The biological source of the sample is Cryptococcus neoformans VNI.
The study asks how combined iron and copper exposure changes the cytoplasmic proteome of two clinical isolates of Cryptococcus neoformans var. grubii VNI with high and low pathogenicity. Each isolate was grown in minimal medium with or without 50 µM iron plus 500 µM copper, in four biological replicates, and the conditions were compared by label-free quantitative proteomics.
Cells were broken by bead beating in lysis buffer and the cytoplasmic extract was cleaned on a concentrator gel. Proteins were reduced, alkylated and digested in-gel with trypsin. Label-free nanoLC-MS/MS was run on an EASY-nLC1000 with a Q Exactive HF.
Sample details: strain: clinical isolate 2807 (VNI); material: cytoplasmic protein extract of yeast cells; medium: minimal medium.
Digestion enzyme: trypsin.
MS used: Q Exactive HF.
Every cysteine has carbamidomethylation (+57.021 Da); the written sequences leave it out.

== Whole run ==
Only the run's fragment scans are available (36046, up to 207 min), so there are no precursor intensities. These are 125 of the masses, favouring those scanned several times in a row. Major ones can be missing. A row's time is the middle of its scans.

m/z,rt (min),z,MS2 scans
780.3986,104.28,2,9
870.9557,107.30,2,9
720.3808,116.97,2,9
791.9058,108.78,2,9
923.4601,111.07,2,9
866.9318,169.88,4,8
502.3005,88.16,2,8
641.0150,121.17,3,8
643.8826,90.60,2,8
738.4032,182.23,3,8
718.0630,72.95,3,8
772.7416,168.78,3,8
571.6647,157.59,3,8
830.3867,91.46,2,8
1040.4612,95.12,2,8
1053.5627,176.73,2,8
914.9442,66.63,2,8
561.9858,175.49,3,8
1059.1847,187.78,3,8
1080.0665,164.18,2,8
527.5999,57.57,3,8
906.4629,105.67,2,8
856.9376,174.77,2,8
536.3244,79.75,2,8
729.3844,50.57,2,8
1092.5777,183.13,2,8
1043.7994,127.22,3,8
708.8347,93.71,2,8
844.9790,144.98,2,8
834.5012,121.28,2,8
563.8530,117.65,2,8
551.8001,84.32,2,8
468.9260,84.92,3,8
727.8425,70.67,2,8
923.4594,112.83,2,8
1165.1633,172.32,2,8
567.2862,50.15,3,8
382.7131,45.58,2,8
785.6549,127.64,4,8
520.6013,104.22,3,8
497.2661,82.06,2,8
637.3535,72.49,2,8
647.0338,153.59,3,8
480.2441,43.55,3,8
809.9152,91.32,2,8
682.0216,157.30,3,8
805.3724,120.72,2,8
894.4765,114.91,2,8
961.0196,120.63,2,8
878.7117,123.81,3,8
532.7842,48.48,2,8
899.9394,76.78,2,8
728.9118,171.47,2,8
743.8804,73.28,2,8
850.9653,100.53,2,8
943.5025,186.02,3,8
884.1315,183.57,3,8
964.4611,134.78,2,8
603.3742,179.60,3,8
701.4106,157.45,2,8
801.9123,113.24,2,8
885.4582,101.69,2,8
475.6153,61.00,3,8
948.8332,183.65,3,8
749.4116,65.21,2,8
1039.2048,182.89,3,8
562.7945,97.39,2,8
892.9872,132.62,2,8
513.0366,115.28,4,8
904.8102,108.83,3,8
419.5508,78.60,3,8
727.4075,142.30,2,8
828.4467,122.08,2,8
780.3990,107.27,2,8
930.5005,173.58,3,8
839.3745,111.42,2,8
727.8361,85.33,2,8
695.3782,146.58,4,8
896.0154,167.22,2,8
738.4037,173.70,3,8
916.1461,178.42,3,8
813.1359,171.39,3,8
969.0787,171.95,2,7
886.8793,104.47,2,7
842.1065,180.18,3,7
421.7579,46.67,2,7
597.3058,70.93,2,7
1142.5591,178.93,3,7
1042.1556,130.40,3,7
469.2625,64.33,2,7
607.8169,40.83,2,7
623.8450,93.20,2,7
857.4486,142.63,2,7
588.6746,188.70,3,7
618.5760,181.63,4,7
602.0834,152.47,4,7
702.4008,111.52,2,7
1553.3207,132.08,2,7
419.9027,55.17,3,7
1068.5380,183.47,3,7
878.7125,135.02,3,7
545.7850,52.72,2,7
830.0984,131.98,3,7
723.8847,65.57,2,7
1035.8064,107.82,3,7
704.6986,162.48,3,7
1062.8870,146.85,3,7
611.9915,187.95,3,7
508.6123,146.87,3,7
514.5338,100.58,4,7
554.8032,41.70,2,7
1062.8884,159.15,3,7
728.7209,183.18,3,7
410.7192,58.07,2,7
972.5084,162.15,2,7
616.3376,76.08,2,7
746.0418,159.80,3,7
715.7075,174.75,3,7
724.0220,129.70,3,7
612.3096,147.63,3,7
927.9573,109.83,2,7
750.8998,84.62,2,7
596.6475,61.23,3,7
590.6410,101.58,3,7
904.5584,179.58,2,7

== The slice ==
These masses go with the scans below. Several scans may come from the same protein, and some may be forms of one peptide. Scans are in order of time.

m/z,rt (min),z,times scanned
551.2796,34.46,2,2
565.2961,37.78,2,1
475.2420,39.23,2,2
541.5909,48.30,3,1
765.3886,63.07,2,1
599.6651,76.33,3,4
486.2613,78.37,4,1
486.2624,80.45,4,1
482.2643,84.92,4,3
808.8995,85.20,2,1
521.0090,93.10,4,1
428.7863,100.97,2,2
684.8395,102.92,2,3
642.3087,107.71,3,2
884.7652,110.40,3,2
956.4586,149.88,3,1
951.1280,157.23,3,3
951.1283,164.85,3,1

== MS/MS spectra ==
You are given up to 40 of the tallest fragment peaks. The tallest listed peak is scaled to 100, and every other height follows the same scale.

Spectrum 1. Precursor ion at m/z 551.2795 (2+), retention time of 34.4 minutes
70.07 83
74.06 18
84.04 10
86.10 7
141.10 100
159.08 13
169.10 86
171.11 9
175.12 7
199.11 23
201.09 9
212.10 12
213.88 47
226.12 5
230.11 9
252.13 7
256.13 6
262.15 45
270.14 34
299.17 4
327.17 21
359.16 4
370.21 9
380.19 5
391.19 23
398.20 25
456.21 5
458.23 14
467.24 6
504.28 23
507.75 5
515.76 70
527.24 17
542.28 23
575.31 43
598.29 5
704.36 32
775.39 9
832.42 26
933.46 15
Best candidate: APTGAEALESR
Certainty: 0.99
Assigned peaks:
* 70.07 = imm(P)
* 74.06 = imm(T)
* 84.04 = imm(E-H2O)
* 86.10 = imm(L/I)
* 141.10 = a2+
* 159.08 = TG internal
* 169.10 = b2+
* 171.11 = PT-CO internal
* 175.12 = y1+
* 199.11 = PT internal
* 201.09 = AE internal
* 212.10 = TGA-H2O internal
* 230.11 = TGA internal
* 252.13 = b3-H2O+
* 256.13 = PTG internal
* 262.15 = y2+
* 270.14 = b3+
* 299.17 = a4+
* 327.17 = b4+
* 359.16 = TGAE internal
* 370.21 = a5+
* 380.19 = b5-H2O+
* 391.19 = y3+
* 398.20 = b5+
* 456.21 = PTGAE internal
* 458.23 = y9-H2O++
* 467.24 = y9++
* 504.28 = y4+
* 515.76 = y10++
* 527.24 = b6+
* 542.28 = precursor-H2O++
* 575.31 = y5+
* 598.29 = b7+
* 704.36 = y6+
* 775.39 = y7+
* 832.42 = y8+
* 933.46 = y9+

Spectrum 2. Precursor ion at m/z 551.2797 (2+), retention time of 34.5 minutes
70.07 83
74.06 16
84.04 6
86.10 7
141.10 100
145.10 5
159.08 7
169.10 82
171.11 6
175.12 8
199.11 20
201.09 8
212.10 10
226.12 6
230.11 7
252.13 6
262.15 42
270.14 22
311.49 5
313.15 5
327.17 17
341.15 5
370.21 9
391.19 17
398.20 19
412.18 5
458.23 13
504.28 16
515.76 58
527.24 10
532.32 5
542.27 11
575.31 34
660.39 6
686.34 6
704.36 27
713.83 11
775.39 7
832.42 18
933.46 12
The same precursor as scan 1 and at about the same time. The peaks in common include scan 1's y3+, y4+, y5+, y6+, y7+, y8+, y9+ and y10++.
Best candidate: APTGAEALESR
Certainty: 0.99
Assigned peaks:
* 70.07 = imm(P)
* 74.06 = imm(T)
* 84.04 = imm(E-H2O)
* 86.10 = imm(L/I)
* 141.10 = a2+
* 159.08 = TG internal
* 169.10 = b2+
* 171.11 = PT-CO internal
* 175.12 = y1+
* 199.11 = PT internal
* 201.09 = AE internal
* 212.10 = TGA-H2O internal
* 230.11 = TGA internal
* 252.13 = b3-H2O+
* 262.15 = y2+
* 270.14 = b3+
* 327.17 = b4+
* 370.21 = a5+
* 391.19 = y3+
* 398.20 = b5+
* 458.23 = y9-H2O++
* 504.28 = y4+
* 515.76 = y10++
* 527.24 = b6+
* 542.27 = precursor-H2O++
* 575.31 = y5+
* 686.34 = y6-H2O+
* 704.36 = y6+
* 775.39 = y7+
* 832.42 = y8+
* 933.46 = y9+

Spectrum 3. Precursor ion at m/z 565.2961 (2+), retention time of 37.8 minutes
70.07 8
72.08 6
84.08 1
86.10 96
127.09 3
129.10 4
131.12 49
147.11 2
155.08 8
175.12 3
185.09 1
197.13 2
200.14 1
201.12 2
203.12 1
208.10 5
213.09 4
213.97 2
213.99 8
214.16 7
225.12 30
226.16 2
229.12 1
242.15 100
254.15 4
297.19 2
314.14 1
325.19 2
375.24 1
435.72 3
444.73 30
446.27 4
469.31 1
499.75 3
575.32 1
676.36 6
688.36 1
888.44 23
Best candidate: LQPDTEASIR
Certainty: 0.99
Assigned peaks:
* 70.07 = imm(P)
* 86.10 = imm(L/I)
* 175.12 = y1+
* 185.09 = PD-CO internal
* 201.12 = SI internal
* 213.09 = PD internal
* 214.16 = a2+
* 225.12 = b2-NH3+
* 242.15 = b2+
* 314.14 = PDT internal
* 375.24 = y3+
* 435.72 = y8-H2O++
* 444.73 = y8++
* 446.27 = y4+
* 499.75 = y9-H2O++
* 575.32 = y5+
* 676.36 = y6+
* 888.44 = y8+

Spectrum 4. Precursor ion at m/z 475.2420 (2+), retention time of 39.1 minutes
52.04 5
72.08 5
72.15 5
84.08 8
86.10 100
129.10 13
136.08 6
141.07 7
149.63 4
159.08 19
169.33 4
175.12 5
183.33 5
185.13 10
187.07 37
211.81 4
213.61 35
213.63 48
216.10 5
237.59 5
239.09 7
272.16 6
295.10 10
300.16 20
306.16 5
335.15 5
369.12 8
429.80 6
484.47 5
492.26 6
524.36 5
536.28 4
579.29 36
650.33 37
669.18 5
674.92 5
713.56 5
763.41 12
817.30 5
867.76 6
Best candidate: GEIASSVMR
Certainty: 0.99
Assigned peaks:
* 72.08 = imm(V)
* 86.10 = imm(L/I)
* 159.08 = a2+
* 175.12 = y1+
* 185.13 = IA internal
* 187.07 = b2+
* 272.16 = a3+
* 300.16 = b3+
* 306.16 = y2+
* 492.26 = y4+
* 579.29 = y5+
* 650.33 = y6+
* 763.41 = y7+

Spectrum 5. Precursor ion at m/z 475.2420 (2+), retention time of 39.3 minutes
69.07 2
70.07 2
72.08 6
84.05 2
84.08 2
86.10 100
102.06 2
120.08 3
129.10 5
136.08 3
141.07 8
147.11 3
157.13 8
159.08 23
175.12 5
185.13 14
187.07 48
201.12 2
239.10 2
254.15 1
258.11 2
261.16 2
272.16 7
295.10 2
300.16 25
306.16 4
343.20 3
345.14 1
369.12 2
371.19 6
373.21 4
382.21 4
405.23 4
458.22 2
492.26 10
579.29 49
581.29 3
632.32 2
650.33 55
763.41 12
The same precursor as scan 4 and at about the same time. The peaks in common include scan 4's b2+, b3+, y1+, y2+, y4+, y5+, y6+ and y7+.
Best candidate: GEIASSVMR
Certainty: 0.99
Assigned peaks:
* 72.08 = imm(V)
* 84.05 = imm(E-H2O)
* 86.10 = imm(L/I)
* 102.06 = imm(E)
* 157.13 = IA-CO internal
* 159.08 = a2+
* 175.12 = y1+
* 185.13 = IA internal
* 187.07 = b2+
* 272.16 = a3+
* 300.16 = b3+
* 306.16 = y2+
* 343.20 = a4+
* 371.19 = b4+
* 373.21 = y7-H2O++
* 382.21 = y7++
* 405.23 = y3+
* 458.22 = b5+
* 492.26 = y4+
* 579.29 = y5+
* 632.32 = y6-H2O+
* 650.33 = y6+
* 763.41 = y7+

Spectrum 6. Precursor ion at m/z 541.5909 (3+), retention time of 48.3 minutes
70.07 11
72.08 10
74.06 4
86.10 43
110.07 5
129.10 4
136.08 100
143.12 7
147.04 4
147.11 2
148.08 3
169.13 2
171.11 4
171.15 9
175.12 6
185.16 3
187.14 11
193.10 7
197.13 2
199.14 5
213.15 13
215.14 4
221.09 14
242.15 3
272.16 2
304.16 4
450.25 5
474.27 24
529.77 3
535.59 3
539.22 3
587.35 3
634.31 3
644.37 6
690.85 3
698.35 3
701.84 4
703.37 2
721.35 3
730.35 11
Best candidate: YGTNEHGGYGLGIER
Certainty: 0.99
Assigned peaks:
* 74.06 = imm(T)
* 86.10 = imm(L/I)
* 110.07 = imm(H)
* 136.08 = imm(Y)
* 143.12 = GL-CO internal
* 171.11 = GL internal
* 175.12 = y1+
* 193.10 = a2+
* 221.09 = b2+
* 304.16 = y2+
* 474.27 = y4+
* 529.77 = y10++
* 535.59 = precursor-H2O+++
* 587.35 = y5+
* 644.37 = y6+
* 701.84 = y13++
* 721.35 = y14-H2O++
* 730.35 = y14++

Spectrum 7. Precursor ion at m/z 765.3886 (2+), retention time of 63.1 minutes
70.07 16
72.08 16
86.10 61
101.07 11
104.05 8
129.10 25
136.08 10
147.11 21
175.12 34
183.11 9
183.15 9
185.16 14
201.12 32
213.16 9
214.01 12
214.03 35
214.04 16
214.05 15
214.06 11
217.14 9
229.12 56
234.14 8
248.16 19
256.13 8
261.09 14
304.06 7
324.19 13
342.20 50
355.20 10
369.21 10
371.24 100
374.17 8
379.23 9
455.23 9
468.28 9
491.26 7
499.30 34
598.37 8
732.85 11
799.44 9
Best candidate: EVLMEESNVQPVR
Certainty: 0.99
Assigned peaks:
* 70.07 = imm(P)
* 72.08 = imm(V)
* 86.10 = imm(L/I)
* 101.07 = imm(Q)
* 104.05 = imm(M)
* 175.12 = y1+
* 185.16 = VL-CO internal
* 201.12 = a2+
* 213.16 = VL internal
* 229.12 = b2+
* 261.09 = ME internal
* 324.19 = b3-H2O+
* 342.20 = b3+
* 371.24 = y3+
* 374.17 = LME internal
* 455.23 = b4-H2O+
* 499.30 = y4+
* 598.37 = y5+
* 799.44 = y7+

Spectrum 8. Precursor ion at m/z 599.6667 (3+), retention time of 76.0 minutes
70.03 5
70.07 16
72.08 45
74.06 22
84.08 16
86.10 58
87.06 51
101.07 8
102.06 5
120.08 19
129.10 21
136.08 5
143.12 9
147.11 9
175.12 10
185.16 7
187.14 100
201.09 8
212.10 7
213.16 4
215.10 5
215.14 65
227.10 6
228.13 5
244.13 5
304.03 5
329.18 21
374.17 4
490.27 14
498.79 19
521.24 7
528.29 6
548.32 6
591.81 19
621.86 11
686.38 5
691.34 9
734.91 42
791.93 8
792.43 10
Best candidate: TLNPEFVPPQRPFVR
Certainty: 0.99
Assigned peaks:
* 70.07 = imm(P)
* 72.08 = imm(V)
* 74.06 = a1+
* 86.10 = imm(L/I)
* 87.06 = imm(N)
* 101.07 = imm(Q)
* 102.06 = imm(E)
* 120.08 = imm(F)
* 175.12 = y1+
* 187.14 = a2+
* 212.10 = NP internal
* 215.14 = b2+
* 227.10 = PE internal
* 228.13 = LN internal
* 329.18 = b3+
* 374.17 = PEF internal
* 490.27 = y8-NH3++
* 498.79 = y8++
* 528.29 = y13+++
* 548.32 = y9++
* 621.86 = y10++
* 686.38 = y11++
* 734.91 = y12++
* 791.93 = y13++
* 792.43 = y13++ iso1

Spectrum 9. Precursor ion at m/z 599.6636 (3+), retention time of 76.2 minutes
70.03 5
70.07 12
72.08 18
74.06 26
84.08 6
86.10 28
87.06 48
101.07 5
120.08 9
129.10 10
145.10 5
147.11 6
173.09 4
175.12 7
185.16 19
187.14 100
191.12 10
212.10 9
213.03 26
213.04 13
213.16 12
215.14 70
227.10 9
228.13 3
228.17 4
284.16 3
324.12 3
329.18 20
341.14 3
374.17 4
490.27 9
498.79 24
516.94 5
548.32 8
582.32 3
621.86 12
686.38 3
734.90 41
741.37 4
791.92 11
The same precursor as scan 8 and at about the same time. Recurring here: that scan's b3+, y1+, y8++, y9++, y10++, y11++, y12++ and y13++.
Best candidate: TLNPEFVPPQRPFVR
Certainty: 0.99
Assigned peaks:
* 70.07 = imm(P)
* 72.08 = imm(V)
* 74.06 = a1+
* 86.10 = imm(L/I)
* 87.06 = imm(N)
* 101.07 = imm(Q)
* 120.08 = imm(F)
* 175.12 = y1+
* 187.14 = a2+
* 212.10 = NP internal
* 215.14 = b2+
* 227.10 = PE internal
* 228.13 = LN internal
* 329.18 = b3+
* 341.14 = NPE internal
* 374.17 = PEF internal
* 490.27 = y8-NH3++
* 498.79 = y8++
* 548.32 = y9++
* 621.86 = y10++
* 686.38 = y11++
* 734.90 = y12++
* 791.92 = y13++

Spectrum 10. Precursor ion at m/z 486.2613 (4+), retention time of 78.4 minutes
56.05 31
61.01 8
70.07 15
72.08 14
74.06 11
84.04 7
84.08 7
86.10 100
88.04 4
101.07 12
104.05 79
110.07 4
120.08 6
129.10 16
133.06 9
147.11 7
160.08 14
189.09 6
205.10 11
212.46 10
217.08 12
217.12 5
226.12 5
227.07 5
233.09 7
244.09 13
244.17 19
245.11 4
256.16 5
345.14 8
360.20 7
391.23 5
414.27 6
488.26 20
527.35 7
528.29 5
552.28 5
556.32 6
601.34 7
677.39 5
Best candidate: MTDQINKPIM(+15.99)LIHFPK
Certainty: 0.90
Assigned peaks:
* 70.07 = imm(P)
* 74.06 = y1++
* 84.04 = imm(Q-NH3)
* 84.08 = imm(K-NH3)
* 86.10 = imm(L/I)
* 88.04 = imm(D)
* 101.07 = imm(Q)
* 104.05 = imm(M)
* 110.07 = imm(H)
* 120.08 = imm(F)
* 129.10 = y1-H2O+
* 147.11 = y1+
* 189.09 = TD-CO internal
* 205.10 = a2+
* 217.08 = TD internal
* 233.09 = b2+
* 244.09 = DQ internal
* 244.17 = y2+
* 345.14 = TDQ internal
* 391.23 = y3+
* 528.29 = y4+
* 556.32 = y9++
* 677.39 = y11++

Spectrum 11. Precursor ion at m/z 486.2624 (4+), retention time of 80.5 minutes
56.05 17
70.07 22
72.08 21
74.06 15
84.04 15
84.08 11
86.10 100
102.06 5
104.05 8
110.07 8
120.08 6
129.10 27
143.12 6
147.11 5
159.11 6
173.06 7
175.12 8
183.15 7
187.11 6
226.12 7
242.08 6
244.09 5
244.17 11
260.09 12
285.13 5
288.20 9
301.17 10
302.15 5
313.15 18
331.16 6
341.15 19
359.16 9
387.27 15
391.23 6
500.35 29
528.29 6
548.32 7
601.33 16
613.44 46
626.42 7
The same precursor as scan 10, but 2 min later. A modification may sit on another residue here, which would move the fragments between the two sites. Recurring here: scan 10's y1+, y1++, y2+, y3+ and y4+.
Best candidate: M(+15.99)TDQINKPIMLIHFPK
Certainty: 0.60
Could also be: MTDQINKPIM(+15.99)LIHFPK, 0.30
Assigned peaks for the leading candidate:
* 70.07 = imm(P)
* 74.06 = y1++
* 84.04 = imm(Q-NH3)
* 84.08 = imm(K-NH3)
* 86.10 = imm(L/I)
* 104.05 = imm(M)
* 110.07 = imm(H)
* 120.08 = imm(F)
* 129.10 = y1-H2O+
* 147.11 = y1+
* 244.17 = y2+
* 391.23 = y3+
* 528.29 = y4+
* 548.32 = y9++

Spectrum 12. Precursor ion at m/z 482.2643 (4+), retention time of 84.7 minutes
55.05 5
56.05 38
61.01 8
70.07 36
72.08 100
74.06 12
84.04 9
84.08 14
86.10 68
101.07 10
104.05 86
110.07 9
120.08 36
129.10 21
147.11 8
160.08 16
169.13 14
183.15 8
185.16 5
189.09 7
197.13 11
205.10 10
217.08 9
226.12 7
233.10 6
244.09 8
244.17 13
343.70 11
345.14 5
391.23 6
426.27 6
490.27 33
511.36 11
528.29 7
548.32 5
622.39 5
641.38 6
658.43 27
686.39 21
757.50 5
Compared with scan 10, the neutral mass is about 15.99 Da lighter. Recurring here: that scan's b2+, y1+, y1++, y2+, y3+ and y4+. Shifted by that mass, divided by the ion's charge: scan 10's y9++ to 548.32.
Best candidate: MTDQINKPIMLIHFPK
Certainty: 0.90
Assigned peaks:
* 70.07 = imm(P)
* 74.06 = y1++
* 84.04 = imm(Q-NH3)
* 84.08 = imm(K-NH3)
* 86.10 = imm(L/I)
* 101.07 = imm(Q)
* 104.05 = imm(M)
* 110.07 = imm(H)
* 120.08 = imm(F)
* 129.10 = y1-H2O+
* 147.11 = y1+
* 189.09 = TD-CO internal
* 205.10 = a2+
* 217.08 = TD internal
* 233.10 = b2+
* 244.09 = DQ internal
* 244.17 = y2+
* 345.14 = TDQ internal
* 391.23 = y3+
* 528.29 = y4+
* 548.32 = y9++
* 641.38 = y5+

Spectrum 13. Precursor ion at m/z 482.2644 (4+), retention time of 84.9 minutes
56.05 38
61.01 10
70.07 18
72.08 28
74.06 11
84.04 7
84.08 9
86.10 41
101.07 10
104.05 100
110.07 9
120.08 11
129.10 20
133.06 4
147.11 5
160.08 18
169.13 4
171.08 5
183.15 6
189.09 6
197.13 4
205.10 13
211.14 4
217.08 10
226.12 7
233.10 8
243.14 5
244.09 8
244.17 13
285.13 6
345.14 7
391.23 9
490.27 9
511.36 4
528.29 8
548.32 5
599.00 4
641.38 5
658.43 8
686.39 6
The same precursor as scan 12 and at about the same time. Shared peaks include that scan's b2+, y1+, y1++, y2+, y3+, y4+, y5+ and y9++.
Best candidate: MTDQINKPIMLIHFPK
Certainty: 0.99
Assigned peaks:
* 70.07 = imm(P)
* 74.06 = y1++
* 84.04 = imm(Q-NH3)
* 84.08 = imm(K-NH3)
* 86.10 = imm(L/I)
* 101.07 = imm(Q)
* 104.05 = imm(M)
* 110.07 = imm(H)
* 120.08 = imm(F)
* 129.10 = y1-H2O+
* 147.11 = y1+
* 183.15 = PI-CO internal
* 189.09 = TD-CO internal
* 205.10 = a2+
* 211.14 = PI internal
* 217.08 = TD internal
* 233.10 = b2+
* 243.14 = NK internal
* 244.09 = DQ internal
* 244.17 = y2+
* 285.13 = HF internal
* 345.14 = TDQ internal
* 391.23 = y3+
* 528.29 = y4+
* 548.32 = y9++
* 599.00 = y15+++
* 641.38 = y5+

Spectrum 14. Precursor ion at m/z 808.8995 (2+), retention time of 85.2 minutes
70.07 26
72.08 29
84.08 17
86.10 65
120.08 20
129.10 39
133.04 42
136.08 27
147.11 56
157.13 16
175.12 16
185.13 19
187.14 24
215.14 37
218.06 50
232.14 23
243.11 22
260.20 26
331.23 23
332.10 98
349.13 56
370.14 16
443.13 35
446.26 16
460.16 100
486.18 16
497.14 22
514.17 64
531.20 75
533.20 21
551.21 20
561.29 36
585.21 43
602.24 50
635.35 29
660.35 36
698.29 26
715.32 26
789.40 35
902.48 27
Best candidate: CGNQAAILEVDDALK
Certainty: 0.99
Assigned peaks:
* 72.08 = imm(V)
* 84.08 = imm(K-NH3)
* 86.10 = imm(L/I)
* 129.10 = y1-H2O+
* 133.04 = a1+
* 147.11 = y1+
* 157.13 = AI-CO internal
* 185.13 = AI internal
* 218.06 = b2+
* 243.11 = NQ internal
* 260.20 = y2+
* 331.23 = y3+
* 332.10 = b3+
* 443.13 = b4-NH3+
* 446.26 = y4+
* 460.16 = b4+
* 514.17 = b5-NH3+
* 531.20 = b5+
* 561.29 = y5+
* 585.21 = b6-NH3+
* 602.24 = b6+
* 660.35 = y6+
* 698.29 = b7-NH3+
* 715.32 = b7+
* 789.40 = y7+
* 902.48 = y8+

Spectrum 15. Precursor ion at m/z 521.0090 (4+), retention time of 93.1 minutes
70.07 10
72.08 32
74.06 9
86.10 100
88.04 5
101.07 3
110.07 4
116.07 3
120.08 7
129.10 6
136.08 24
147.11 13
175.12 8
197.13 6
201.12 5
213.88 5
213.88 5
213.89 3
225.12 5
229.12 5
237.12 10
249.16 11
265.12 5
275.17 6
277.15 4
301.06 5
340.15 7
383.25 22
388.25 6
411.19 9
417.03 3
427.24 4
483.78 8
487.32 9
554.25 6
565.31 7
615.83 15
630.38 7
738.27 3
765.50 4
Best candidate: LDYCDAITYLNEHGIKR
Certainty: 0.90
Assigned peaks:
* 74.06 = imm(T)
* 86.10 = imm(L/I)
* 88.04 = imm(D)
* 110.07 = imm(H)
* 136.08 = imm(Y)
* 175.12 = y1+
* 201.12 = a2+
* 229.12 = b2+
* 237.12 = TY-CO internal
* 249.16 = YL-CO internal
* 265.12 = TY internal
* 277.15 = YL internal
* 427.24 = y7++
* 483.78 = y8++
* 565.31 = y9++
* 615.83 = y10++
* 738.27 = b6+

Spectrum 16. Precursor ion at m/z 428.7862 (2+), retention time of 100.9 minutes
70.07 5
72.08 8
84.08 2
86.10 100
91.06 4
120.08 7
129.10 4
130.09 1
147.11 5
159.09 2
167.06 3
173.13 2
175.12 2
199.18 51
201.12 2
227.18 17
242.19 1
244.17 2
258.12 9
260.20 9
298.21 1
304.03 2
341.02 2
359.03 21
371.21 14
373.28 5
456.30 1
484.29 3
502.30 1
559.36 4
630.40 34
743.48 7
Best candidate: LLAWILK
Certainty: 0.99
Assigned peaks:
* 84.08 = imm(K-NH3)
* 86.10 = imm(L/I)
* 129.10 = y1-H2O+
* 130.09 = y1-NH3+
* 147.11 = y1+
* 159.09 = imm(W)
* 199.18 = a2+
* 227.18 = b2+
* 242.19 = y2-H2O+
* 258.12 = AW internal
* 260.20 = y2+
* 298.21 = b3+
* 371.21 = LAW internal
* 373.28 = y3+
* 456.30 = a4+
* 484.29 = b4+
* 559.36 = y4+
* 630.40 = y5+
* 743.48 = y6+

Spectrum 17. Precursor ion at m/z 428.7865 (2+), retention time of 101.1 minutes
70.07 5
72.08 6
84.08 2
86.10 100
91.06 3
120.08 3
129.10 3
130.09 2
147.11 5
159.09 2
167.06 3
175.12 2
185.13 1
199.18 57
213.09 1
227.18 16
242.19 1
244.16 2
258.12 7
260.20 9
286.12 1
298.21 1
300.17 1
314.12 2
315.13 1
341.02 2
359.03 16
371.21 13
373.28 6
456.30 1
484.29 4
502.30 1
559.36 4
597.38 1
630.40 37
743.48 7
The same precursor as scan 16 and at about the same time. The peaks in common include scan 16's b3+, b4+, y1+, y2+, y3+, y4+, y5+ and y6+.
Best candidate: LLAWILK
Certainty: 0.99
Assigned peaks:
* 84.08 = imm(K-NH3)
* 86.10 = imm(L/I)
* 129.10 = y1-H2O+
* 130.09 = y1-NH3+
* 147.11 = y1+
* 159.09 = imm(W)
* 185.13 = LA internal
* 199.18 = a2+
* 227.18 = b2+
* 242.19 = y2-H2O+
* 258.12 = AW internal
* 260.20 = y2+
* 298.21 = b3+
* 300.17 = WI internal
* 371.21 = LAW internal
* 373.28 = y3+
* 456.30 = a4+
* 484.29 = b4+
* 559.36 = y4+
* 597.38 = b5+
* 630.40 = y5+
* 743.48 = y6+

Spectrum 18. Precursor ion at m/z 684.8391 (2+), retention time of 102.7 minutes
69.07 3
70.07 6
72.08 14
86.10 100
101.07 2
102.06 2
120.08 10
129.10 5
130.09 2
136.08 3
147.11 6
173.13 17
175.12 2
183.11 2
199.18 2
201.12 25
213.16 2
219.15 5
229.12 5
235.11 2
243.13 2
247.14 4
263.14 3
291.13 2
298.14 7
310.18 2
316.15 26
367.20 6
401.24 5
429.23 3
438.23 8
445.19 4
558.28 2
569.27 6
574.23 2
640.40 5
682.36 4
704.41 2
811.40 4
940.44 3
Best candidate: ISDLEELMAGYK
Certainty: 0.99
Assigned peaks:
* 86.10 = imm(L/I)
* 102.06 = imm(E)
* 129.10 = y1-H2O+
* 130.09 = y1-NH3+
* 136.08 = imm(Y)
* 147.11 = y1+
* 173.13 = a2+
* 183.11 = b2-H2O+
* 201.12 = b2+
* 229.12 = DL internal
* 243.13 = LE internal
* 298.14 = b3-H2O+
* 310.18 = y2+
* 316.15 = b3+
* 367.20 = y3+
* 401.24 = a4+
* 429.23 = b4+
* 438.23 = y4+
* 445.19 = SDLE internal
* 558.28 = b5+
* 569.27 = y5+
* 682.36 = y6+
* 811.40 = y7+
* 940.44 = y8+

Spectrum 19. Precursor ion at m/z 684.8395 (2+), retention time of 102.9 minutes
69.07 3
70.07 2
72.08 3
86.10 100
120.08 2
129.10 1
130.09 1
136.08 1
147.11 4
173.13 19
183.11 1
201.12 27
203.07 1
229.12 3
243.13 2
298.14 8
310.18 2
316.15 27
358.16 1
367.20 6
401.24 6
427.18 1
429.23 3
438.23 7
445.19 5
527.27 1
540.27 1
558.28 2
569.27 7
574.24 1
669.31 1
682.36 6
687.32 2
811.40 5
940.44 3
Same precursor as scan 18 and at about the same time. The peaks in common include that scan's y1+, y2+, y3+, y4+, y5+, y6+, y7+ and y8+.
Best candidate: ISDLEELMAGYK
Certainty: 0.99
Assigned peaks:
* 86.10 = imm(L/I)
* 129.10 = y1-H2O+
* 130.09 = y1-NH3+
* 136.08 = imm(Y)
* 147.11 = y1+
* 173.13 = a2+
* 183.11 = b2-H2O+
* 201.12 = b2+
* 203.07 = SD internal
* 229.12 = DL internal
* 243.13 = LE internal
* 298.14 = b3-H2O+
* 310.18 = y2+
* 316.15 = b3+
* 358.16 = DLE internal
* 367.20 = y3+
* 401.24 = a4+
* 429.23 = b4+
* 438.23 = y4+
* 445.19 = SDLE internal
* 527.27 = y9++
* 540.27 = b5-H2O+
* 558.28 = b5+
* 569.27 = y5+
* 669.31 = b6-H2O+
* 682.36 = y6+
* 687.32 = b6+
* 811.40 = y7+
* 940.44 = y8+

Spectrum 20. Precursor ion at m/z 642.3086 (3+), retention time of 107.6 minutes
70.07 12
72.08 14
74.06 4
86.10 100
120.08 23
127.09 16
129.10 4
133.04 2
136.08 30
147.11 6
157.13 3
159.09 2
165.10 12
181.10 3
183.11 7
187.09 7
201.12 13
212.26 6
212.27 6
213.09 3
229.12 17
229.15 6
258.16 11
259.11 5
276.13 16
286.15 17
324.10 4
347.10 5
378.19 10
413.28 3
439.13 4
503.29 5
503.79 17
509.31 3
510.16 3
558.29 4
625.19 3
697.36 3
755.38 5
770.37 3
Best candidate: LDYCDAITYLNEHGIK
Certainty: 0.60
Could also be: none of these, 0.40
Assigned peaks:
* 74.06 = y1++
* 86.10 = imm(L/I)
* 129.10 = y1-H2O+
* 133.04 = imm(C(cam))
* 136.08 = imm(Y)
* 147.11 = y1+
* 201.12 = a2+
* 229.12 = b2+
* 324.10 = YC internal
* 347.10 = CDA internal
* 439.13 = DYC internal
* 510.16 = YCDA internal
* 697.36 = y6+

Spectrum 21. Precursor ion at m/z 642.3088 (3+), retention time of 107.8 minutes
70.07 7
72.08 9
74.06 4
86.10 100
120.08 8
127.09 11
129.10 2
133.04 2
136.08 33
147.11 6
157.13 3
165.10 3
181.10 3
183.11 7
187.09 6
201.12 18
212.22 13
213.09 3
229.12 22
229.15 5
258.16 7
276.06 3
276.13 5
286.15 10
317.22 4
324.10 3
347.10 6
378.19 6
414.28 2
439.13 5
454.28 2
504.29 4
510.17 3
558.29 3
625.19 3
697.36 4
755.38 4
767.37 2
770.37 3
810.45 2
Best candidate: LDYCDAITYLNEHGIK
Certainty: 0.90
Assigned peaks:
* 74.06 = y1++
* 86.10 = imm(L/I)
* 129.10 = y1-H2O+
* 133.04 = imm(C(cam))
* 136.08 = imm(Y)
* 147.11 = y1+
* 201.12 = a2+
* 229.12 = b2+
* 276.06 = CD internal
* 317.22 = y3+
* 324.10 = YC internal
* 347.10 = CDA internal
* 439.13 = DYC internal
* 454.28 = y4+
* 510.17 = YCDA internal
* 697.36 = y6+
* 767.37 = y13++
* 810.45 = y7+

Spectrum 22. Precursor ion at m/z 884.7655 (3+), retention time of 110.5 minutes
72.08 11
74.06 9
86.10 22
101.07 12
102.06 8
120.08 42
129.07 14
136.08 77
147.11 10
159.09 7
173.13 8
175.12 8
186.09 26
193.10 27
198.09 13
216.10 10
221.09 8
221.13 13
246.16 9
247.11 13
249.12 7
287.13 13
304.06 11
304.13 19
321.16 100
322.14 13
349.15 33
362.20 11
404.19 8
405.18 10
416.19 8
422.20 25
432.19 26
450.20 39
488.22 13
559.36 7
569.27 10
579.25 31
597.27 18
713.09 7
Best candidate: GAGYTFGQDISEAFNHNNGLTLVAR
Certainty: 0.90
Assigned peaks:
* 72.08 = imm(V)
* 74.06 = imm(T)
* 86.10 = imm(L/I)
* 101.07 = a2+
* 102.06 = imm(E)
* 120.08 = imm(F)
* 129.07 = b2+
* 136.08 = imm(Y)
* 175.12 = y1+
* 186.09 = b3+
* 193.10 = GY-CO internal
* 221.09 = GY internal
* 221.13 = TF-CO internal
* 246.16 = y2+
* 249.12 = TF internal
* 304.13 = GYT-H2O internal
* 321.16 = a4+
* 322.14 = GYT internal
* 349.15 = b4+
* 422.20 = a5+
* 432.19 = b5-H2O+
* 450.20 = b5+
* 559.36 = y5+
* 569.27 = a6+
* 579.25 = b6-H2O+
* 597.27 = b6+

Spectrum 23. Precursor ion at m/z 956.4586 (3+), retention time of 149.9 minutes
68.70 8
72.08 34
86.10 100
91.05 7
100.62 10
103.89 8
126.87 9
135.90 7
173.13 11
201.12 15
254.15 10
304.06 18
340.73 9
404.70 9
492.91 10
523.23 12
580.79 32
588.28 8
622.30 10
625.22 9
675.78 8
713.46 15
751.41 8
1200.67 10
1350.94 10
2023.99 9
Best candidate: SLDDASDFTESVDLLVPGVGEVVGGSM(+15.99)R
Certainty: 0.60
Could also be: none of these, 0.40
Assigned peaks:
* 72.08 = imm(V)
* 86.10 = imm(L/I)
* 173.13 = a2+
* 201.12 = b2+
* 254.15 = VPG internal
* 523.23 = y5+
* 580.79 = y12++
* 622.30 = y6+

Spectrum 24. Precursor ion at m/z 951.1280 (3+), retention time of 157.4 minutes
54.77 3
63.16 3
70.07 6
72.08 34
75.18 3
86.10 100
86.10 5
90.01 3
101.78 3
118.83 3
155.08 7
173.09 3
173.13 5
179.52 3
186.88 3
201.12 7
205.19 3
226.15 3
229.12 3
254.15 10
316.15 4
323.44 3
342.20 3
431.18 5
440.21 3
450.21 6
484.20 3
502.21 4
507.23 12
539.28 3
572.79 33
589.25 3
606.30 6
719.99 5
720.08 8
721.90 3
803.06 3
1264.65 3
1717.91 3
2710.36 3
Best candidate: SLDDASDFTESVDLLVPGVGEVVGGSMR
Certainty: 0.90
Assigned peaks:
* 70.07 = imm(P)
* 72.08 = imm(V)
* 86.10 = imm(L/I)
* 155.08 = PG internal
* 173.13 = a2+
* 201.12 = b2+
* 229.12 = LD internal
* 254.15 = VPG internal
* 316.15 = b3+
* 342.20 = DLL internal
* 431.18 = b4+
* 440.21 = PGVGE internal
* 450.21 = y4+
* 484.20 = b5-H2O+
* 502.21 = b5+
* 507.23 = y5+
* 539.28 = PGVGEV internal
* 572.79 = y12++
* 589.25 = b6+
* 606.30 = y6+

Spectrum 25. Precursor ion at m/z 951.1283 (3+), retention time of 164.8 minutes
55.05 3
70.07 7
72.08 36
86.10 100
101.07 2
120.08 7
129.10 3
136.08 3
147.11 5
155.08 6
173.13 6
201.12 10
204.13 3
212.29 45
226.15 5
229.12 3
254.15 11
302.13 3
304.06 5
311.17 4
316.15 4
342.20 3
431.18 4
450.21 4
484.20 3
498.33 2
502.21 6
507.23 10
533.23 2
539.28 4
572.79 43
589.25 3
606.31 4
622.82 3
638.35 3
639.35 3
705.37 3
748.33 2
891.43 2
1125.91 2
Same precursor as scan 24, but 7 min later. The peaks in common include scan 24's b3+, b4+, b5+, b6+, y4+, y5+, y6+ and y12++.
Best candidate: SLDDASDFTESVDLLVPGVGEVVGGSMR
Certainty: 0.90
Assigned peaks:
* 70.07 = imm(P)
* 72.08 = imm(V)
* 86.10 = imm(L/I)
* 120.08 = imm(F)
* 155.08 = PG internal
* 173.13 = a2+
* 201.12 = b2+
* 229.12 = LD internal
* 254.15 = VPG internal
* 302.13 = SVD internal
* 311.17 = PGVG internal
* 316.15 = b3+
* 342.20 = DLL internal
* 431.18 = b4+
* 450.21 = y4+
* 484.20 = b5-H2O+
* 502.21 = b5+
* 507.23 = y5+
* 539.28 = PGVGEV internal
* 572.79 = y12++
* 589.25 = b6+
* 606.31 = y6+
* 705.37 = y7+
* 891.43 = y9+

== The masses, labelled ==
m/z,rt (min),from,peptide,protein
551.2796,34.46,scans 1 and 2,APTGAEALESR,asparagine--tRNA ligase (J9VPU9)
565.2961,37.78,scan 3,LQPDTEASIR,asparagine--tRNA ligase (J9VPU9)
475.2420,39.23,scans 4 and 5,GEIASSVMR,asparagine--tRNA ligase (J9VPU9)
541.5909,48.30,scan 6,YGTNEHGGYGLGIER,asparagine--tRNA ligase (J9VPU9)
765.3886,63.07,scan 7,EVLMEESNVQPVR,Serine/threonine-protein phosphatase (J9VN16)
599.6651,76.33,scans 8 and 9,TLNPEFVPPQRPFVR,asparagine--tRNA ligase (J9VPU9)
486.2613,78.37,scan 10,MTDQINKPIM(+15.99)LIHFPK,asparagine--tRNA ligase (J9VPU9)
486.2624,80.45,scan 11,M(+15.99)TDQINKPIMLIHFPK (site uncertain),asparagine--tRNA ligase (J9VPU9)
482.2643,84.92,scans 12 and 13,MTDQINKPIMLIHFPK,asparagine--tRNA ligase (J9VPU9)
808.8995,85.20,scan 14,CGNQAAILEVDDALK,Serine/threonine-protein phosphatase (J9VN16)
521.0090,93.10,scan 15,LDYCDAITYLNEHGIKR,asparagine--tRNA ligase (J9VPU9)
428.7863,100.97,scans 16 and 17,LLAWILK,asparagine--tRNA ligase (J9VPU9)
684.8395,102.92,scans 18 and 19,ISDLEELMAGYK,asparagine--tRNA ligase (J9VPU9)
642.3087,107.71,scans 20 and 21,LDYCDAITYLNEHGIK,asparagine--tRNA ligase (J9VPU9)
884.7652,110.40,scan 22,GAGYTFGQDISEAFNHNNGLTLVAR,Serine/threonine-protein phosphatase (J9VN16)
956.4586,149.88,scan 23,SLDDASDFTESVDLLVPGVGEVVGGSM(+15.99)R (uncertain),"asparagine--tRNA ligase (J9VPU9), if the peptide is right"
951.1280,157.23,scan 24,SLDDASDFTESVDLLVPGVGEVVGGSMR,asparagine--tRNA ligase (J9VPU9)
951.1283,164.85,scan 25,SLDDASDFTESVDLLVPGVGEVVGGSMR,asparagine--tRNA ligase (J9VPU9)

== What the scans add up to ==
- Scans 1, 2, 3, 4, 5, 6, 8, 9, 10, 11, 12, 13, 15, 16, 17, 18, 19, 21, 24 and 25: 11 peptides of asparagine--tRNA ligase (CNAG_02418, J9VPU9). These scans cover residues 260-280, 290-298, 428-459, 479-494, 503-542 and 560-581 of its 600 residues. Scans 20 and 23 may belong here too.
- Scans 7, 14 and 22: 3 peptides of Serine/threonine-protein phosphatase (CNAG_02177, J9VN16). These scans cover residues 34-46, 212-236 and 266-280 of its 306 residues.